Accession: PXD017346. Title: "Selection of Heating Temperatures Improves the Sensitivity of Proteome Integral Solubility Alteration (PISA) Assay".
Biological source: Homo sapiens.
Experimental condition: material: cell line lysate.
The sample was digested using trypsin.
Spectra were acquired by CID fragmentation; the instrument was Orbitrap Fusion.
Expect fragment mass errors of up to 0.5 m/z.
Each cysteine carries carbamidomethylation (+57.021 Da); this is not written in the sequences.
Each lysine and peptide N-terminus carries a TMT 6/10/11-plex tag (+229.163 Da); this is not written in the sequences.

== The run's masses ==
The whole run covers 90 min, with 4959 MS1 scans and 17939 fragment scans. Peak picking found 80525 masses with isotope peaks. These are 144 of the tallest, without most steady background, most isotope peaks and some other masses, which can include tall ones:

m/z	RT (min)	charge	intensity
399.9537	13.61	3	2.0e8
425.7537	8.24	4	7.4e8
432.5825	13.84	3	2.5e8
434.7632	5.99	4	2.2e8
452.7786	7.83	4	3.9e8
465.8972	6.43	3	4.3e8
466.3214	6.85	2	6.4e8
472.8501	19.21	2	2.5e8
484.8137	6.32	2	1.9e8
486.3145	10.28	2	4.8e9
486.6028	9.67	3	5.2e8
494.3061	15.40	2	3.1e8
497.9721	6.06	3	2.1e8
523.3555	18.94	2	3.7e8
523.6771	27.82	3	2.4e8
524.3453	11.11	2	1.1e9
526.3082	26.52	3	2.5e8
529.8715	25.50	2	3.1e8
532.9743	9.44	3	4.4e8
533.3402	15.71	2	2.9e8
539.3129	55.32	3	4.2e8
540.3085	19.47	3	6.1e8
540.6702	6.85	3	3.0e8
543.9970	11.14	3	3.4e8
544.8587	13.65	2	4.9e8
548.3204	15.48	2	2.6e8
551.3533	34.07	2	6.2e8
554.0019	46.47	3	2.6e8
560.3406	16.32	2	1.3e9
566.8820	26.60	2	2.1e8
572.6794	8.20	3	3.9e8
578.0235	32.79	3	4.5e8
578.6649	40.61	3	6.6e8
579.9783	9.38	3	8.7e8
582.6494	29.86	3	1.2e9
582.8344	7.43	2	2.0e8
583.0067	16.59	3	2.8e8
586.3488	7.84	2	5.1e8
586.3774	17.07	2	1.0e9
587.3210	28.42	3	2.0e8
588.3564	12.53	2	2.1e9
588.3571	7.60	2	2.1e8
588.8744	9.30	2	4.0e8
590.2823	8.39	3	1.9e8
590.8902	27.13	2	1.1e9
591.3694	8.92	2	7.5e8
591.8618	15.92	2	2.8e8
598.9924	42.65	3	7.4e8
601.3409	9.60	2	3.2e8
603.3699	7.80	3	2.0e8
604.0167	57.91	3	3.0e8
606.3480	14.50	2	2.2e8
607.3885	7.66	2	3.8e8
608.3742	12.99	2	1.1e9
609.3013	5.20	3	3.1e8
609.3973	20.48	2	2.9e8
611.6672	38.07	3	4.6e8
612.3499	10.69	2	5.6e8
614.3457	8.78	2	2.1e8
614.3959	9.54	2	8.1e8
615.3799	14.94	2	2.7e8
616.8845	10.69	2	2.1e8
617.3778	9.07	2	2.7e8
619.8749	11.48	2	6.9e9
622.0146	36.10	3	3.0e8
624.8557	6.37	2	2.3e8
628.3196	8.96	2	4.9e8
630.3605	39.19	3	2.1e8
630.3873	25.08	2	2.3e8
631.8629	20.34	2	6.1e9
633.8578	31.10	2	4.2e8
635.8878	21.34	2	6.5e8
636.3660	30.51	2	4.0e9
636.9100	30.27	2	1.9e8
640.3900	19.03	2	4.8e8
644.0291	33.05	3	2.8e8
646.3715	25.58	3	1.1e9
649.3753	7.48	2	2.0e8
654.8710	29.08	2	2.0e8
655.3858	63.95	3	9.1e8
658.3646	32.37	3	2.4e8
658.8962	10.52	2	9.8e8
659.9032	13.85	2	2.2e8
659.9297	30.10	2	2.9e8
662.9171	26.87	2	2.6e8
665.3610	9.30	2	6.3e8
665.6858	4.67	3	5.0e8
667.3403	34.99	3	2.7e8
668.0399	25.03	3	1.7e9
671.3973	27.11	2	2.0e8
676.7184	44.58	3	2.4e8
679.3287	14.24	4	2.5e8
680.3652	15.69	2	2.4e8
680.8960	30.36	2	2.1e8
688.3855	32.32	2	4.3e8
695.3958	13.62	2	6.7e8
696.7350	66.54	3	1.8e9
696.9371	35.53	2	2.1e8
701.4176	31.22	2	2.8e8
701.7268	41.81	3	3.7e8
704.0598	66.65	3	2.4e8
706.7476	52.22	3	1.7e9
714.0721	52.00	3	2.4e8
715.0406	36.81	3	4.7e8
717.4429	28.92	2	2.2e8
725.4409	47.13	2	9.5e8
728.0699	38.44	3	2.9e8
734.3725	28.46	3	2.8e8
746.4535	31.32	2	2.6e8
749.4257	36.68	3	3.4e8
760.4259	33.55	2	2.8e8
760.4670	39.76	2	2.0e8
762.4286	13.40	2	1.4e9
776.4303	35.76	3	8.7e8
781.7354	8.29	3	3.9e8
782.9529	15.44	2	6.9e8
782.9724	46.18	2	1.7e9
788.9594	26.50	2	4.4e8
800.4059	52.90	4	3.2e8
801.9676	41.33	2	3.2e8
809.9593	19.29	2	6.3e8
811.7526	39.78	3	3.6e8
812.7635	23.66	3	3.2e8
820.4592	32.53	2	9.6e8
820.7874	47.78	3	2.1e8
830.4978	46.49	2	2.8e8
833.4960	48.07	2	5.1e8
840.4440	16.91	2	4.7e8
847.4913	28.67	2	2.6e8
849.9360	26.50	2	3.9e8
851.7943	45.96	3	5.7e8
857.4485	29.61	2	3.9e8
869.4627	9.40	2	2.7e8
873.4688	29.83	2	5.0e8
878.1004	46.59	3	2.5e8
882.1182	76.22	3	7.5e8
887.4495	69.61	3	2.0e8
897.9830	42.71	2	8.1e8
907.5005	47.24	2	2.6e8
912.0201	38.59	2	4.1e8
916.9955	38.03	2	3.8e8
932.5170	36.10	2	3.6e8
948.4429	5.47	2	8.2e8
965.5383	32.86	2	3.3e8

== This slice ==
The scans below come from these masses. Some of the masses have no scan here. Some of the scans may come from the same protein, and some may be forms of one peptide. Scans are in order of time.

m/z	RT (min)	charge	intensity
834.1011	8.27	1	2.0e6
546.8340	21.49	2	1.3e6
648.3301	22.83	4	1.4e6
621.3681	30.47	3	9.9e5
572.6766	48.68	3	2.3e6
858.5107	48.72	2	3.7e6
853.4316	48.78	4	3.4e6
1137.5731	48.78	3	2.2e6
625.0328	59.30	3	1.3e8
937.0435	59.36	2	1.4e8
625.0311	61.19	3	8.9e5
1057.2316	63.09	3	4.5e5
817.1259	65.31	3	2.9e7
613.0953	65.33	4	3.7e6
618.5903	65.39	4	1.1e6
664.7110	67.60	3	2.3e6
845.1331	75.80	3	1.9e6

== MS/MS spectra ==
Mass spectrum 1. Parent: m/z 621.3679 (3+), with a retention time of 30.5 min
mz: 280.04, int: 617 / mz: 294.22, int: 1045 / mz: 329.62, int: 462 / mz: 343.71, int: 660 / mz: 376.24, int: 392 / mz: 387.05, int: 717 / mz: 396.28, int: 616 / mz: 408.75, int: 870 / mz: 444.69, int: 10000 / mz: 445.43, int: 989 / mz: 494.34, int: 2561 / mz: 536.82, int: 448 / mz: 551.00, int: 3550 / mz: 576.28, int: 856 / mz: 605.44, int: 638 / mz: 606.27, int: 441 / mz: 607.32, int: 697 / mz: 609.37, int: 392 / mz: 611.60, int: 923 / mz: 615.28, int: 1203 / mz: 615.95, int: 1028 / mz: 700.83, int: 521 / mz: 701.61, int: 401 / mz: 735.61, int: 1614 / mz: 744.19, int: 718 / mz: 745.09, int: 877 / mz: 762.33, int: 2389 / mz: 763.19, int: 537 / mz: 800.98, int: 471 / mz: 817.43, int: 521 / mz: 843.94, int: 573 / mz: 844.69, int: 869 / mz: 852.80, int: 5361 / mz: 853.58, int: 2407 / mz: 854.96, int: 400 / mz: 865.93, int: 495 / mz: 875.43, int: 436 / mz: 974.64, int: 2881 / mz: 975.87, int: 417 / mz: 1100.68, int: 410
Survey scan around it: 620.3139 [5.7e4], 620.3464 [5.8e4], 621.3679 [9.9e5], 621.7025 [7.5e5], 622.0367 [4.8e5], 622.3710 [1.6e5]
Identified fragments:
- 576.28: y5
- 762.33: y6
- 875.43: y7
- 974.64: y8
- 294.22: b1++
- 343.71: b2++
- 444.69: b4++
- 494.34: b5++
- 1100.68: b6
- 551.00: b6++
- 700.83: b8++
- 800.98: b10++
- 844.69: b11++
- 735.61: b9-H2O++
- 615.28: precursor-H2O+++
- 763.19: y6 13C
Putative IDs:
* KVSDVIWNSLSR, firm
Source protein: Menin (MEN1, O00255)

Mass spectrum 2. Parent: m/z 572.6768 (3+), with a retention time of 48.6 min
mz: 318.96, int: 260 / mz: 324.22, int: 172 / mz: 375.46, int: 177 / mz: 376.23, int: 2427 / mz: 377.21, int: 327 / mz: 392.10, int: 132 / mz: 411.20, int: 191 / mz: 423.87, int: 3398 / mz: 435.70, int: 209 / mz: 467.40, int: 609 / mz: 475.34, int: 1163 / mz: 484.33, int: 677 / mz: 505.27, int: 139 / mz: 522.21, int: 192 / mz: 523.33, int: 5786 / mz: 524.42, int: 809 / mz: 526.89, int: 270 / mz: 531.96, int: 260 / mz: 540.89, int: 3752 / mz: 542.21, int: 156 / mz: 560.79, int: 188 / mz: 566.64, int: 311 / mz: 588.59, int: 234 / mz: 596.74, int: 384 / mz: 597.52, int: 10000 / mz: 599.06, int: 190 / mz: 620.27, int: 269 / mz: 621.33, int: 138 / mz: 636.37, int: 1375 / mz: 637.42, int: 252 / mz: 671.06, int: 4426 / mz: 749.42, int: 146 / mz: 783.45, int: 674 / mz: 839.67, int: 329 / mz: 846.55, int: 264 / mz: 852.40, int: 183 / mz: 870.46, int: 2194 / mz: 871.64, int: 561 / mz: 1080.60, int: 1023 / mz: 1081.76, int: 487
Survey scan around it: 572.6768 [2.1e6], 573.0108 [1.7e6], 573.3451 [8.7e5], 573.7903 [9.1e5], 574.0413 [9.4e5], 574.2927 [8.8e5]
Identified fragments:
- 376.23: y1
- 523.33: y2
- 636.37: y3
- 846.55: y5
- 423.87: y5++
- 467.40: y6++
- 620.27: b3
- 783.45: b4
- 870.46: b5
- 435.70: b5++
- 484.33: b6++
- 1080.60: b7
- 540.89: b7++
- 597.52: b8++
- 671.06: b9++
- 475.34: b6-H2O++
- 531.96: b7-H2O++
- 566.64: precursor-H2O+++
- 377.21: y1 13C
- 524.42: y2 13C
- 621.33: b3 13C
- 637.42: y3 13C
- 871.64: b5 13C
- 1081.76: b7 13C
Putative IDs:
* YNIYSPLLFK, firm
Source protein: Elongator complex protein 4 (ELP4, Q96EB1)

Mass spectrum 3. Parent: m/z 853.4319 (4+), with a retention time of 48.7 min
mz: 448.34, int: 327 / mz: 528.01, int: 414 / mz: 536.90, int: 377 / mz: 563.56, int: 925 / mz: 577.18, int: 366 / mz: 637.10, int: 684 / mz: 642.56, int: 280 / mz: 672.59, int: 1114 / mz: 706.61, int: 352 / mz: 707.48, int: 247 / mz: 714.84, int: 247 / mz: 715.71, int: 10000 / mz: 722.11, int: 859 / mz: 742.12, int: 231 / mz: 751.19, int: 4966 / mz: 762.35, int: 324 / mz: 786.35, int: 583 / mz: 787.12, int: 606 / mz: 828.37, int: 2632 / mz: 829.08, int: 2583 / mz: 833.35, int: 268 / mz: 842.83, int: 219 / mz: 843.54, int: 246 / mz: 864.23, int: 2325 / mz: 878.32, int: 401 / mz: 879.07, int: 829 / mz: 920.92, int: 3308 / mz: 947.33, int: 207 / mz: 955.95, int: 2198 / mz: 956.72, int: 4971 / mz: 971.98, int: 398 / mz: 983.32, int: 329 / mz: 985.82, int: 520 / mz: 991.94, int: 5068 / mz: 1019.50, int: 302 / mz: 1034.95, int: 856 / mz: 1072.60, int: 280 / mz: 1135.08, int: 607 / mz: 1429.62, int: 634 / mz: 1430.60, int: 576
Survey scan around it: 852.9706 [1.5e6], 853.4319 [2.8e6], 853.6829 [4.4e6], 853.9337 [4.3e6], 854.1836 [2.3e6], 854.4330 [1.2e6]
Identified fragments:
- 448.34: y3
- 577.18: y4
- 762.35: y6
- 833.35: y7
- 1019.50: y9
- 1429.62: y13
- 715.71: y13++
- 751.19: y14++
- 786.35: y15++
- 842.83: y16++
- 878.32: y17++
- 1034.95: y20++
- 642.56: b4
- 1072.60: b8
- 672.59: b11++
- 722.11: b12++
- 828.37: b14++
- 864.23: b15++
- 920.92: b16++
- 955.95: b17++
- 991.94: b18++
- 1430.60: y13 13C
Putative IDs:
* QNAVTDLTAEAVNVAIAAPPSEGEANAELCR, good
Source protein: UPF0235 protein C15orf40 (C15orf40, Q8WUR7)

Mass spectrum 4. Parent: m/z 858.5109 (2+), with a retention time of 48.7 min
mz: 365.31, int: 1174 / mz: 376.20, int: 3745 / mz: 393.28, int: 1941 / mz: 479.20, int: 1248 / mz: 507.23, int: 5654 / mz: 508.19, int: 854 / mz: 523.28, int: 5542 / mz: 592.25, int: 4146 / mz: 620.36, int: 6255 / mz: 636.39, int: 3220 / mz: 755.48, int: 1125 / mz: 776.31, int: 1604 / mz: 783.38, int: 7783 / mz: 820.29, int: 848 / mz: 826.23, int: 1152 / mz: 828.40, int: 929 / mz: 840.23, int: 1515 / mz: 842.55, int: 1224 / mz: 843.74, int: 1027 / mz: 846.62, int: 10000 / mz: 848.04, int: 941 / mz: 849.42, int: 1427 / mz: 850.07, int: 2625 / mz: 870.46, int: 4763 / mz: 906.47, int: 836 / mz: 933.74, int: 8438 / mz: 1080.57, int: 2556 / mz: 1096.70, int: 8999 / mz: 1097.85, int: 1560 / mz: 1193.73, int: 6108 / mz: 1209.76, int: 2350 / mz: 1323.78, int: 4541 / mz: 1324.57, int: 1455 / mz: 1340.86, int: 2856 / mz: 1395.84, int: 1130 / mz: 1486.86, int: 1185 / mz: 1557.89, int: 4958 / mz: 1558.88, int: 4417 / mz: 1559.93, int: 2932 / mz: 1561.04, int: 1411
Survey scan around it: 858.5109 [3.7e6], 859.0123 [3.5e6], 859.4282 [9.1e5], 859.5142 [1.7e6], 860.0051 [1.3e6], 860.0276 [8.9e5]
The same neutral mass as scan 2, at another charge and at about the same time. Recurring here: scan 2's b3, b4, b5, b7, y1, y2, y3 and y5.
Identified fragments:
- 376.20: y1
- 523.28: y2
- 636.39: y3
- 846.62: y5
- 933.74: y6
- 1096.70: y7
- 1209.76: y8
- 1323.78: y9
- 393.28: b1
- 507.23: b2
- 620.36: b3
- 783.38: b4
- 870.46: b5
- 1080.57: b7
- 1193.73: b8
- 1340.86: b9
- 365.31: a1
- 479.20: a2
- 592.25: a3
- 755.48: a4
- 849.42: precursor-H2O++
- 508.19: b2 13C
- 1097.85: y7 13C
Putative IDs:
* YNIYSPLLFK, firm
Source protein: Elongator complex protein 4 (ELP4, Q96EB1)

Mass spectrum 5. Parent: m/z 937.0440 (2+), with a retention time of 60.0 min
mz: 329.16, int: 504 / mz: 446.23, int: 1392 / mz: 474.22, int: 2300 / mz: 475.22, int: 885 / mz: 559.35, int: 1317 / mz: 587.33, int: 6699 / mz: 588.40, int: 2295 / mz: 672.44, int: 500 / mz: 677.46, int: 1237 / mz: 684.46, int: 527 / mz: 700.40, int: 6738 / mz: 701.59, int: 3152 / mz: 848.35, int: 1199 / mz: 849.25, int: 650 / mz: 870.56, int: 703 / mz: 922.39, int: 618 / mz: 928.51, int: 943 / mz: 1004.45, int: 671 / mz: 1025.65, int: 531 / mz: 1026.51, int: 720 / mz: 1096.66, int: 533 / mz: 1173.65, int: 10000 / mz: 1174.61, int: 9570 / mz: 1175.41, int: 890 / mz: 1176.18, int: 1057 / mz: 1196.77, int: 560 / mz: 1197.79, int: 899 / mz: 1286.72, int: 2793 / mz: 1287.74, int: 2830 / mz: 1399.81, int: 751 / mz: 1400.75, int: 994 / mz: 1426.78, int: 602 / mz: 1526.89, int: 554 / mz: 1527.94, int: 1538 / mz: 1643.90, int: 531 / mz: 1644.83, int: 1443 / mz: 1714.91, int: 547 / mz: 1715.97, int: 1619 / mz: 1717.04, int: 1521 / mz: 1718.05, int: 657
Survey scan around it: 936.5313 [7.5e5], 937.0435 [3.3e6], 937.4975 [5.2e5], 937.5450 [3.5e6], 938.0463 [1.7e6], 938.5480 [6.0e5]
Identified fragments:
- 329.16: y3
- 848.35: y8
- 1173.65: y11
- 1286.72: y12
- 1399.81: y13
- 474.22: b2
- 587.33: b3
- 700.40: b4
- 1025.65: b7
- 1096.66: b8
- 1526.89: b12-H2O
- 446.23: a2
- 559.35: a3
- 672.44: a4
- 475.22: b2 13C
- 588.40: b3 13C
- 701.59: b4 13C
- 849.25: y8 13C
- 1287.74: y12 13C
Putative IDs:
* PFLLPVEAVYSVPGR, good
Source protein: Elongation factor Tu, mitochondrial (TUFM, P49411)

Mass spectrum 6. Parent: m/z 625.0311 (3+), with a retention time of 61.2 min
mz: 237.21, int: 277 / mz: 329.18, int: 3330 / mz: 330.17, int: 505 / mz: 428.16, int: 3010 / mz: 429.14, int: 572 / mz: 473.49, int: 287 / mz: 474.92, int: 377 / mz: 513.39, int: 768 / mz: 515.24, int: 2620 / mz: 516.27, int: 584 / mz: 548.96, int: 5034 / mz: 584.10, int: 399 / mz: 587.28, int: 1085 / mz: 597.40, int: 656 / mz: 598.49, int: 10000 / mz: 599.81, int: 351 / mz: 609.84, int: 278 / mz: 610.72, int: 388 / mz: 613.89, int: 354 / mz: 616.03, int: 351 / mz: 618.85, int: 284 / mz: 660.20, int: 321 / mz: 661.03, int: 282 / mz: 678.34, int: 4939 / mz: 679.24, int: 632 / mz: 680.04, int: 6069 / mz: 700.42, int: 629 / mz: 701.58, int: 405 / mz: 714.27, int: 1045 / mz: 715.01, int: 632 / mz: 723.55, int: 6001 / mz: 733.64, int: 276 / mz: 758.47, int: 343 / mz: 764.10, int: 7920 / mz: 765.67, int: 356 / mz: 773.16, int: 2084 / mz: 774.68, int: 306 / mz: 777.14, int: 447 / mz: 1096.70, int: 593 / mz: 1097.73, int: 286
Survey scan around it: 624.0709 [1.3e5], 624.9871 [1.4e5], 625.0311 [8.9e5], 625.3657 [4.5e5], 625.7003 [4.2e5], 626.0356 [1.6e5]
Identified fragments:
- 329.18: y3
- 428.16: y4
- 515.24: y5
- 678.34: y6
- 513.39: b7++
- 1096.70: b8
- 548.96: b8++
- 598.49: b9++
- 680.04: b10++
- 723.55: b11++
- 773.16: b12++
- 714.27: b11-H2O++
- 764.10: b12-H2O++
- 587.28: y11++ or b3
- 429.14: y4 13C
- 516.27: y5 13C
- 679.24: y6 13C
- 1097.73: b8 13C
Putative IDs:
* PFLLPVEAVYSVPGR, firm
Source protein: Elongation factor Tu, mitochondrial (TUFM, P49411)

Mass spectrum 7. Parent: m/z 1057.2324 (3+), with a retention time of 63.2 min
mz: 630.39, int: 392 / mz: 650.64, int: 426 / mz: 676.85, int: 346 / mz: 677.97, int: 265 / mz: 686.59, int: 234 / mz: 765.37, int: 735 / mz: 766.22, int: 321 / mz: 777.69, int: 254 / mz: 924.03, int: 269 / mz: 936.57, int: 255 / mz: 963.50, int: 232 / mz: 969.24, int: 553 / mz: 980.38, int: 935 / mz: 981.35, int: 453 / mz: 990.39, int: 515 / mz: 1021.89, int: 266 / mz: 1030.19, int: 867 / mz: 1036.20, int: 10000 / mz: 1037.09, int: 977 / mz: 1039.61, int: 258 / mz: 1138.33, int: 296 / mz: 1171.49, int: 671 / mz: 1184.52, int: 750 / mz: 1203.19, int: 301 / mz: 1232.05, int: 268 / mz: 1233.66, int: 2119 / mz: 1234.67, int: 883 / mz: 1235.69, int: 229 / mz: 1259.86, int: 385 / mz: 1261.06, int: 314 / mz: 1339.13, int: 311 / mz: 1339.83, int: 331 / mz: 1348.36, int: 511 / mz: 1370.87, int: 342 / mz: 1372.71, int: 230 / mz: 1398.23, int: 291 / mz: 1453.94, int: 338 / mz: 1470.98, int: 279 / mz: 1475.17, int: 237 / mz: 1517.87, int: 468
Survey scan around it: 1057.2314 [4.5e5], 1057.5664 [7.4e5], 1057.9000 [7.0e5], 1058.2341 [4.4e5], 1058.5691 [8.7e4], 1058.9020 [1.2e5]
Identified fragments:
- 1233.66: y8
- 1370.87: y9
- 1517.87: y10
- 1203.19: y18++
- 765.37: b5
- 980.38: b7
- 969.24: b15++
- 1348.36: b21++
- 963.50: b7-NH3
- 1372.71: b11-H2O
- 766.22: b5 13C
- 981.35: b7 13C
- 1234.67: y8 13C
Putative IDs:
* YSAVDTNPLSLYVM[Oxidation]HPFWNTIVK, good
Source protein: Ethanolaminephosphotransferase 1 (SELENOI, Q9C0D9)

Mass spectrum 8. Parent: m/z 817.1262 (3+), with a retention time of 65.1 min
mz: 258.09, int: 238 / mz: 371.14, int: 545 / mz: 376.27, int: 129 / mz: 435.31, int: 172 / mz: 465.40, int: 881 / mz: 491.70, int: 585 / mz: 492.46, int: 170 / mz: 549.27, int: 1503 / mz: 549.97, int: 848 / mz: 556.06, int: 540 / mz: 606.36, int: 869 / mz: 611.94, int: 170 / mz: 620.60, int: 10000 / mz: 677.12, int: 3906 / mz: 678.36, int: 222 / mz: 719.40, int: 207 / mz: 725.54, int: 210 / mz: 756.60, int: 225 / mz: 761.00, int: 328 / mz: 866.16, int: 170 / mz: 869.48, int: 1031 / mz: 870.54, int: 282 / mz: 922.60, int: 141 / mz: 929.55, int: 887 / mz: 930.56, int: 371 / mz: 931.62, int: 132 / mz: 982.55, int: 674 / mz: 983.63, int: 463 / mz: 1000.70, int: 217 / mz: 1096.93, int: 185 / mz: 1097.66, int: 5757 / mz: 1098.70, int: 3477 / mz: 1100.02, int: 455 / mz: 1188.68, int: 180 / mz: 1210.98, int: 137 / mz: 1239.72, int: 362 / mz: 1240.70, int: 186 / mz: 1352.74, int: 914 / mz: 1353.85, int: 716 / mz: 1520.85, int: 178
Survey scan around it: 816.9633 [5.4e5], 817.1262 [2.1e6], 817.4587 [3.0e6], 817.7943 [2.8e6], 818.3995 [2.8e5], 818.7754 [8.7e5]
Identified fragments:
- 376.27: y1
- 606.36: y3
- 719.40: y4
- 929.55: y6
- 465.40: y6++
- 1000.70: y7
- 1097.66: y8
- 549.27: y8++
- 869.48: b6
- 556.06: b8++
- 1239.72: b9
- 620.60: b9++
- 1352.74: b10
- 677.12: b10++
- 1520.85: b12
- 761.00: b12++
- 870.54: b6 13C
- 930.56: y6 13C
- 1098.70: y8 13C
- 1240.70: b9 13C
- 1353.85: b10 13C
Putative IDs:
* EDPANILQELPAPLLDDK, firm
Source protein: Elongator complex protein 4 (ELP4, Q96EB1)

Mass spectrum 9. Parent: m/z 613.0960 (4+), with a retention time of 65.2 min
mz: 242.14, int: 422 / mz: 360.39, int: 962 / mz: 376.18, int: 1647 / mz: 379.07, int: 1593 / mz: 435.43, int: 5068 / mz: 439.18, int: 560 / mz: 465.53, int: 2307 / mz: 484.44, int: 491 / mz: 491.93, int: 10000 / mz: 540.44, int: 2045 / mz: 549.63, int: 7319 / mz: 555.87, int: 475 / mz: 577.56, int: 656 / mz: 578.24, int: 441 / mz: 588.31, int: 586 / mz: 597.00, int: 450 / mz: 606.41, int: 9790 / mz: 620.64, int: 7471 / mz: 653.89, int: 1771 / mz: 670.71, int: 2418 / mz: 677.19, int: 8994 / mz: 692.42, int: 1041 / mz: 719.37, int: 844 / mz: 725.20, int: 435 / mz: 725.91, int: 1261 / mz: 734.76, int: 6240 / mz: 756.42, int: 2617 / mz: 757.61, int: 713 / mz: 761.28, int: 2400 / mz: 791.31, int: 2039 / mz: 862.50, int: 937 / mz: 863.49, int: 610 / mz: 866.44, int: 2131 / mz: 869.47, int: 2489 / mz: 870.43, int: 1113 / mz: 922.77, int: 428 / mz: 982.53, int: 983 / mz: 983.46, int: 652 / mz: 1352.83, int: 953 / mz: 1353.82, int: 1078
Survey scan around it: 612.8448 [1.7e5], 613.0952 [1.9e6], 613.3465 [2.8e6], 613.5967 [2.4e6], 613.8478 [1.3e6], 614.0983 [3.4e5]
Same neutral mass as scan 8, in a different charge state and at about the same time. The peaks in common include scan 8's b10, b10++, b12++, y1, y3, y4, y6++ and y8++.
Identified fragments:
- 376.18: y1
- 606.41: y3
- 719.37: y4
- 360.39: y4++
- 465.53: y6++
- 549.63: y8++
- 670.71: y10++
- 734.76: y11++
- 791.31: y12++
- 756.42: b5
- 869.47: b6
- 435.43: b6++
- 982.53: b7
- 491.93: b7++
- 555.87: b8++
- 620.64: b9++
- 1352.83: b10
- 677.19: b10++
- 761.28: b12++
- 866.44: b14++
- 922.77: b15++
- 588.31: y3-H2O
- 597.00: y9-H2O++
- 757.61: b5 13C
- 870.43: b6 13C
- 983.46: b7 13C
Putative IDs:
* EDPANILQELPAPLLDDK, firm
Source protein: Elongator complex protein 4 (ELP4, Q96EB1)

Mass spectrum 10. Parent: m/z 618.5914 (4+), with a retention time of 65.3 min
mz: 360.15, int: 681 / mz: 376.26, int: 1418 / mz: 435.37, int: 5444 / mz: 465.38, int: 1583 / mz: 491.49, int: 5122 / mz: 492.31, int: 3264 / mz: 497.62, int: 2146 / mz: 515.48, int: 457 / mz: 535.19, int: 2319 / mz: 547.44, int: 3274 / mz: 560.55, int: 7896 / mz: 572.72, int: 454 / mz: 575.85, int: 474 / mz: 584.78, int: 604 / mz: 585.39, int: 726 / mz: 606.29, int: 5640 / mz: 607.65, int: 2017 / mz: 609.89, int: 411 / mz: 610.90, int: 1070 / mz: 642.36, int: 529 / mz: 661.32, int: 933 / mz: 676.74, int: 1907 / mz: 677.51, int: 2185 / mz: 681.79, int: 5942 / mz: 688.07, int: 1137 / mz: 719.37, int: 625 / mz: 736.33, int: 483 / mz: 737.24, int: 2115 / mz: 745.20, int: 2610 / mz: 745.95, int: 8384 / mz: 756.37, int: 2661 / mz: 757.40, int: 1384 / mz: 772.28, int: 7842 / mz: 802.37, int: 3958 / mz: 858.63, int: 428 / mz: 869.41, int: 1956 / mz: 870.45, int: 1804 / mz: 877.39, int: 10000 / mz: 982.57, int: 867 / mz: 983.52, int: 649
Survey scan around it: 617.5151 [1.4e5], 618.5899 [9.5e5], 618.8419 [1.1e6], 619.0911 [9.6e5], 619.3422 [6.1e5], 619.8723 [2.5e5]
Compared with scan 8, this peptide measures about 21.98 Da heavier. The peaks in common include scan 8's b6, y1, y3, y4 and y6++. Moved by the same mass, divided by the ion's charge: that scan's b10++ to 688.07, b12++ to 772.28.
Identified fragments:
- 376.26: y1
- 491.49: y2
- 606.29: y3
- 719.37: y4
- 360.15: y4++
- 465.38: y6++
- 681.79: y10++
- 745.20: y11++
- 802.37: y12++
- 858.63: y13++
- 642.36: b4
- 756.37: b5
- 869.41: b6
- 435.37: b6++
- 982.57: b7
- 688.07: b10++
- 772.28: b12++
- 877.39: b14++
- 757.40: b5 13C
Putative IDs:
* EDPANILQELPAPLLDDK + a sodium ion in place of a proton (+21.982 Da) (site open), good
Source protein: Elongator complex protein 4 (ELP4, Q96EB1)

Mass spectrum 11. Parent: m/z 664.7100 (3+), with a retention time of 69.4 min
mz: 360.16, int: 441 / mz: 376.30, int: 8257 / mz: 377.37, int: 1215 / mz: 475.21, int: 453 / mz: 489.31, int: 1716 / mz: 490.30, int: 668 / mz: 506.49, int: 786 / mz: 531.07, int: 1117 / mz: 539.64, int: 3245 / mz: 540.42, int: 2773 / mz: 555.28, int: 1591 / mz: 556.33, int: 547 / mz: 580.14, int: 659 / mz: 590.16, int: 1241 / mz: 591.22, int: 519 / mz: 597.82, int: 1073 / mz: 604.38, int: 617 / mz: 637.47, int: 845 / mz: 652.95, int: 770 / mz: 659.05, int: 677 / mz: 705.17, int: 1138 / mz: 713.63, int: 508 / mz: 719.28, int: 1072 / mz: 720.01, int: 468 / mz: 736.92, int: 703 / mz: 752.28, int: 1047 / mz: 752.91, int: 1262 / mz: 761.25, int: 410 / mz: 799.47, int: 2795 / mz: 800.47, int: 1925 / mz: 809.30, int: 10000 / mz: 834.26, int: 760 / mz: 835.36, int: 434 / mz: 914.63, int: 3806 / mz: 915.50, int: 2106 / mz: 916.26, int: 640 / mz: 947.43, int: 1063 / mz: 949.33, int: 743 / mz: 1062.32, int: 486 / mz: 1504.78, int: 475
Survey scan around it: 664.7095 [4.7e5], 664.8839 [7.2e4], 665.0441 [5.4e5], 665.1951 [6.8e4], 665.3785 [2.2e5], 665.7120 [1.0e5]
Identified fragments:
- 376.30: y1
- 489.31: y2
- 604.38: y3
- 360.16: y4++
- 834.26: y5
- 539.64: y7++
- 555.28: b3
- 799.47: b5
- 914.63: b6
- 506.49: b7++
- 580.14: b8++
- 637.47: b9++
- 752.28: b11++
- 809.30: b12++
- 531.07: y7-H2O++ or y7-NH3++
- 719.28: y4 or y10++
- 377.37: y1 13C
- 490.30: y2 13C
- 556.33: b3 13C
- 835.36: y5 13C
- 915.50: b6 13C
Putative IDs:
* VIILMDPFDDDLK, firm
Source protein: Long-chain-fatty-acid--CoA ligase 5 (ACSL5, Q9ULC5)

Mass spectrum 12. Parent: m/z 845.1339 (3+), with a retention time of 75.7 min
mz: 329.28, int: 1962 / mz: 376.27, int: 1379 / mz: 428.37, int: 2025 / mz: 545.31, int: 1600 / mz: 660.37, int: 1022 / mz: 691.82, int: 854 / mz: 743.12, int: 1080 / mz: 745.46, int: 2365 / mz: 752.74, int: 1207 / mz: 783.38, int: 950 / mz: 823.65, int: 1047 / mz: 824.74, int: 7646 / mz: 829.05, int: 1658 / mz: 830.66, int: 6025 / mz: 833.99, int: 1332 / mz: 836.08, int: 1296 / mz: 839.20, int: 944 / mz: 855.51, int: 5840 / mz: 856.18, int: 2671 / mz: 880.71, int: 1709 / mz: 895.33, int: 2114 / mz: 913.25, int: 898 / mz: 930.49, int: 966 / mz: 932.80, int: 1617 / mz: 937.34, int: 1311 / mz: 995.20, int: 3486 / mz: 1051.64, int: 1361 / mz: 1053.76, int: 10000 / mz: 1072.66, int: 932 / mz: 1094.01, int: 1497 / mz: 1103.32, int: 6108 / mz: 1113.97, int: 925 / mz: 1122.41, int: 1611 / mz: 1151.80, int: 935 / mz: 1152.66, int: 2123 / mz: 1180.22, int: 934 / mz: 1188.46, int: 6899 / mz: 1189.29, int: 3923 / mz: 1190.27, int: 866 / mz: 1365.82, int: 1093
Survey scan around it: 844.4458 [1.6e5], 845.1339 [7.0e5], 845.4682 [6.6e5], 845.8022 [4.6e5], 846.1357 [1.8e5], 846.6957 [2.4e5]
Identified fragments:
- 545.31: y5
- 745.46: y7
- 691.82: y12++
- 855.51: y15++
- 913.25: y16++
- 1053.76: y19++
- 1103.32: y20++
- 329.28: b1
- 428.37: b2
- 824.74: b6
- 895.33: b14++
- 930.49: b15++
- 995.20: b16++
- 1051.64: b17++
- 1180.22: b20++
- 1151.80: b9 or b19++
- 839.20: precursor-H2O+++
Putative IDs:
* VVPLADIITPNQFEAELLSGR with a sodium ion in place of a proton (+21.982 Da); the site is not settled, tentative
Source protein: Pyridoxal kinase (PDXK, O00764), if the peptide is right

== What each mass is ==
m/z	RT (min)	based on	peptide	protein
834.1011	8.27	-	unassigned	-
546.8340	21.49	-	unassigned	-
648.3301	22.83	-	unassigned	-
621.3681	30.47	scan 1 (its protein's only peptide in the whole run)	KVSDVIWNSLSR	MEN1 (rests on one peptide)
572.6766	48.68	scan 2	YNIYSPLLFK	ELP4
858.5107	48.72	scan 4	YNIYSPLLFK	ELP4
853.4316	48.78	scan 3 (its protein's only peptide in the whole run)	QNAVTDLTAEAVNVAIAAPPSEGEANAELCR	C15orf40 (rests on one peptide)
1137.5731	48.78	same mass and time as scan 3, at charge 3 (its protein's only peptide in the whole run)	QNAVTDLTAEAVNVAIAAPPSEGEANAELCR	C15orf40 (rests on one peptide)
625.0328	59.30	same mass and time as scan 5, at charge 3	PFLLPVEAVYSVPGR	TUFM
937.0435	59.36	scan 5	PFLLPVEAVYSVPGR	TUFM
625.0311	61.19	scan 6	PFLLPVEAVYSVPGR	TUFM
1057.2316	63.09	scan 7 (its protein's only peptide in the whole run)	YSAVDTNPLSLYVM[Oxidation]HPFWNTIVK	SELENOI (rests on one peptide)
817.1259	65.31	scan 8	EDPANILQELPAPLLDDK	ELP4
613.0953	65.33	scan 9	EDPANILQELPAPLLDDK	ELP4
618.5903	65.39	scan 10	EDPANILQELPAPLLDDK and a sodium ion in place of a proton (+21.982 Da), position not fixed by the fragments	ELP4
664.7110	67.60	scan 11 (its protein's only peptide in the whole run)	VIILMDPFDDDLK	ACSL5 (rests on one peptide)
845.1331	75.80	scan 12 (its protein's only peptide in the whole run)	VVPLADIITPNQFEAELLSGR plus a sodium ion in place of a proton (+21.982 Da), site not determined (only a guess)	PDXK, if the peptide is right (rests on one peptide)

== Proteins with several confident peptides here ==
- Scans 2, 4, 8, 9 and 10: 2 peptides of Elongator complex protein 4 (ELP4, Q96EB1). These scans cover residues 91-100 and 120-137 of its 424 residues.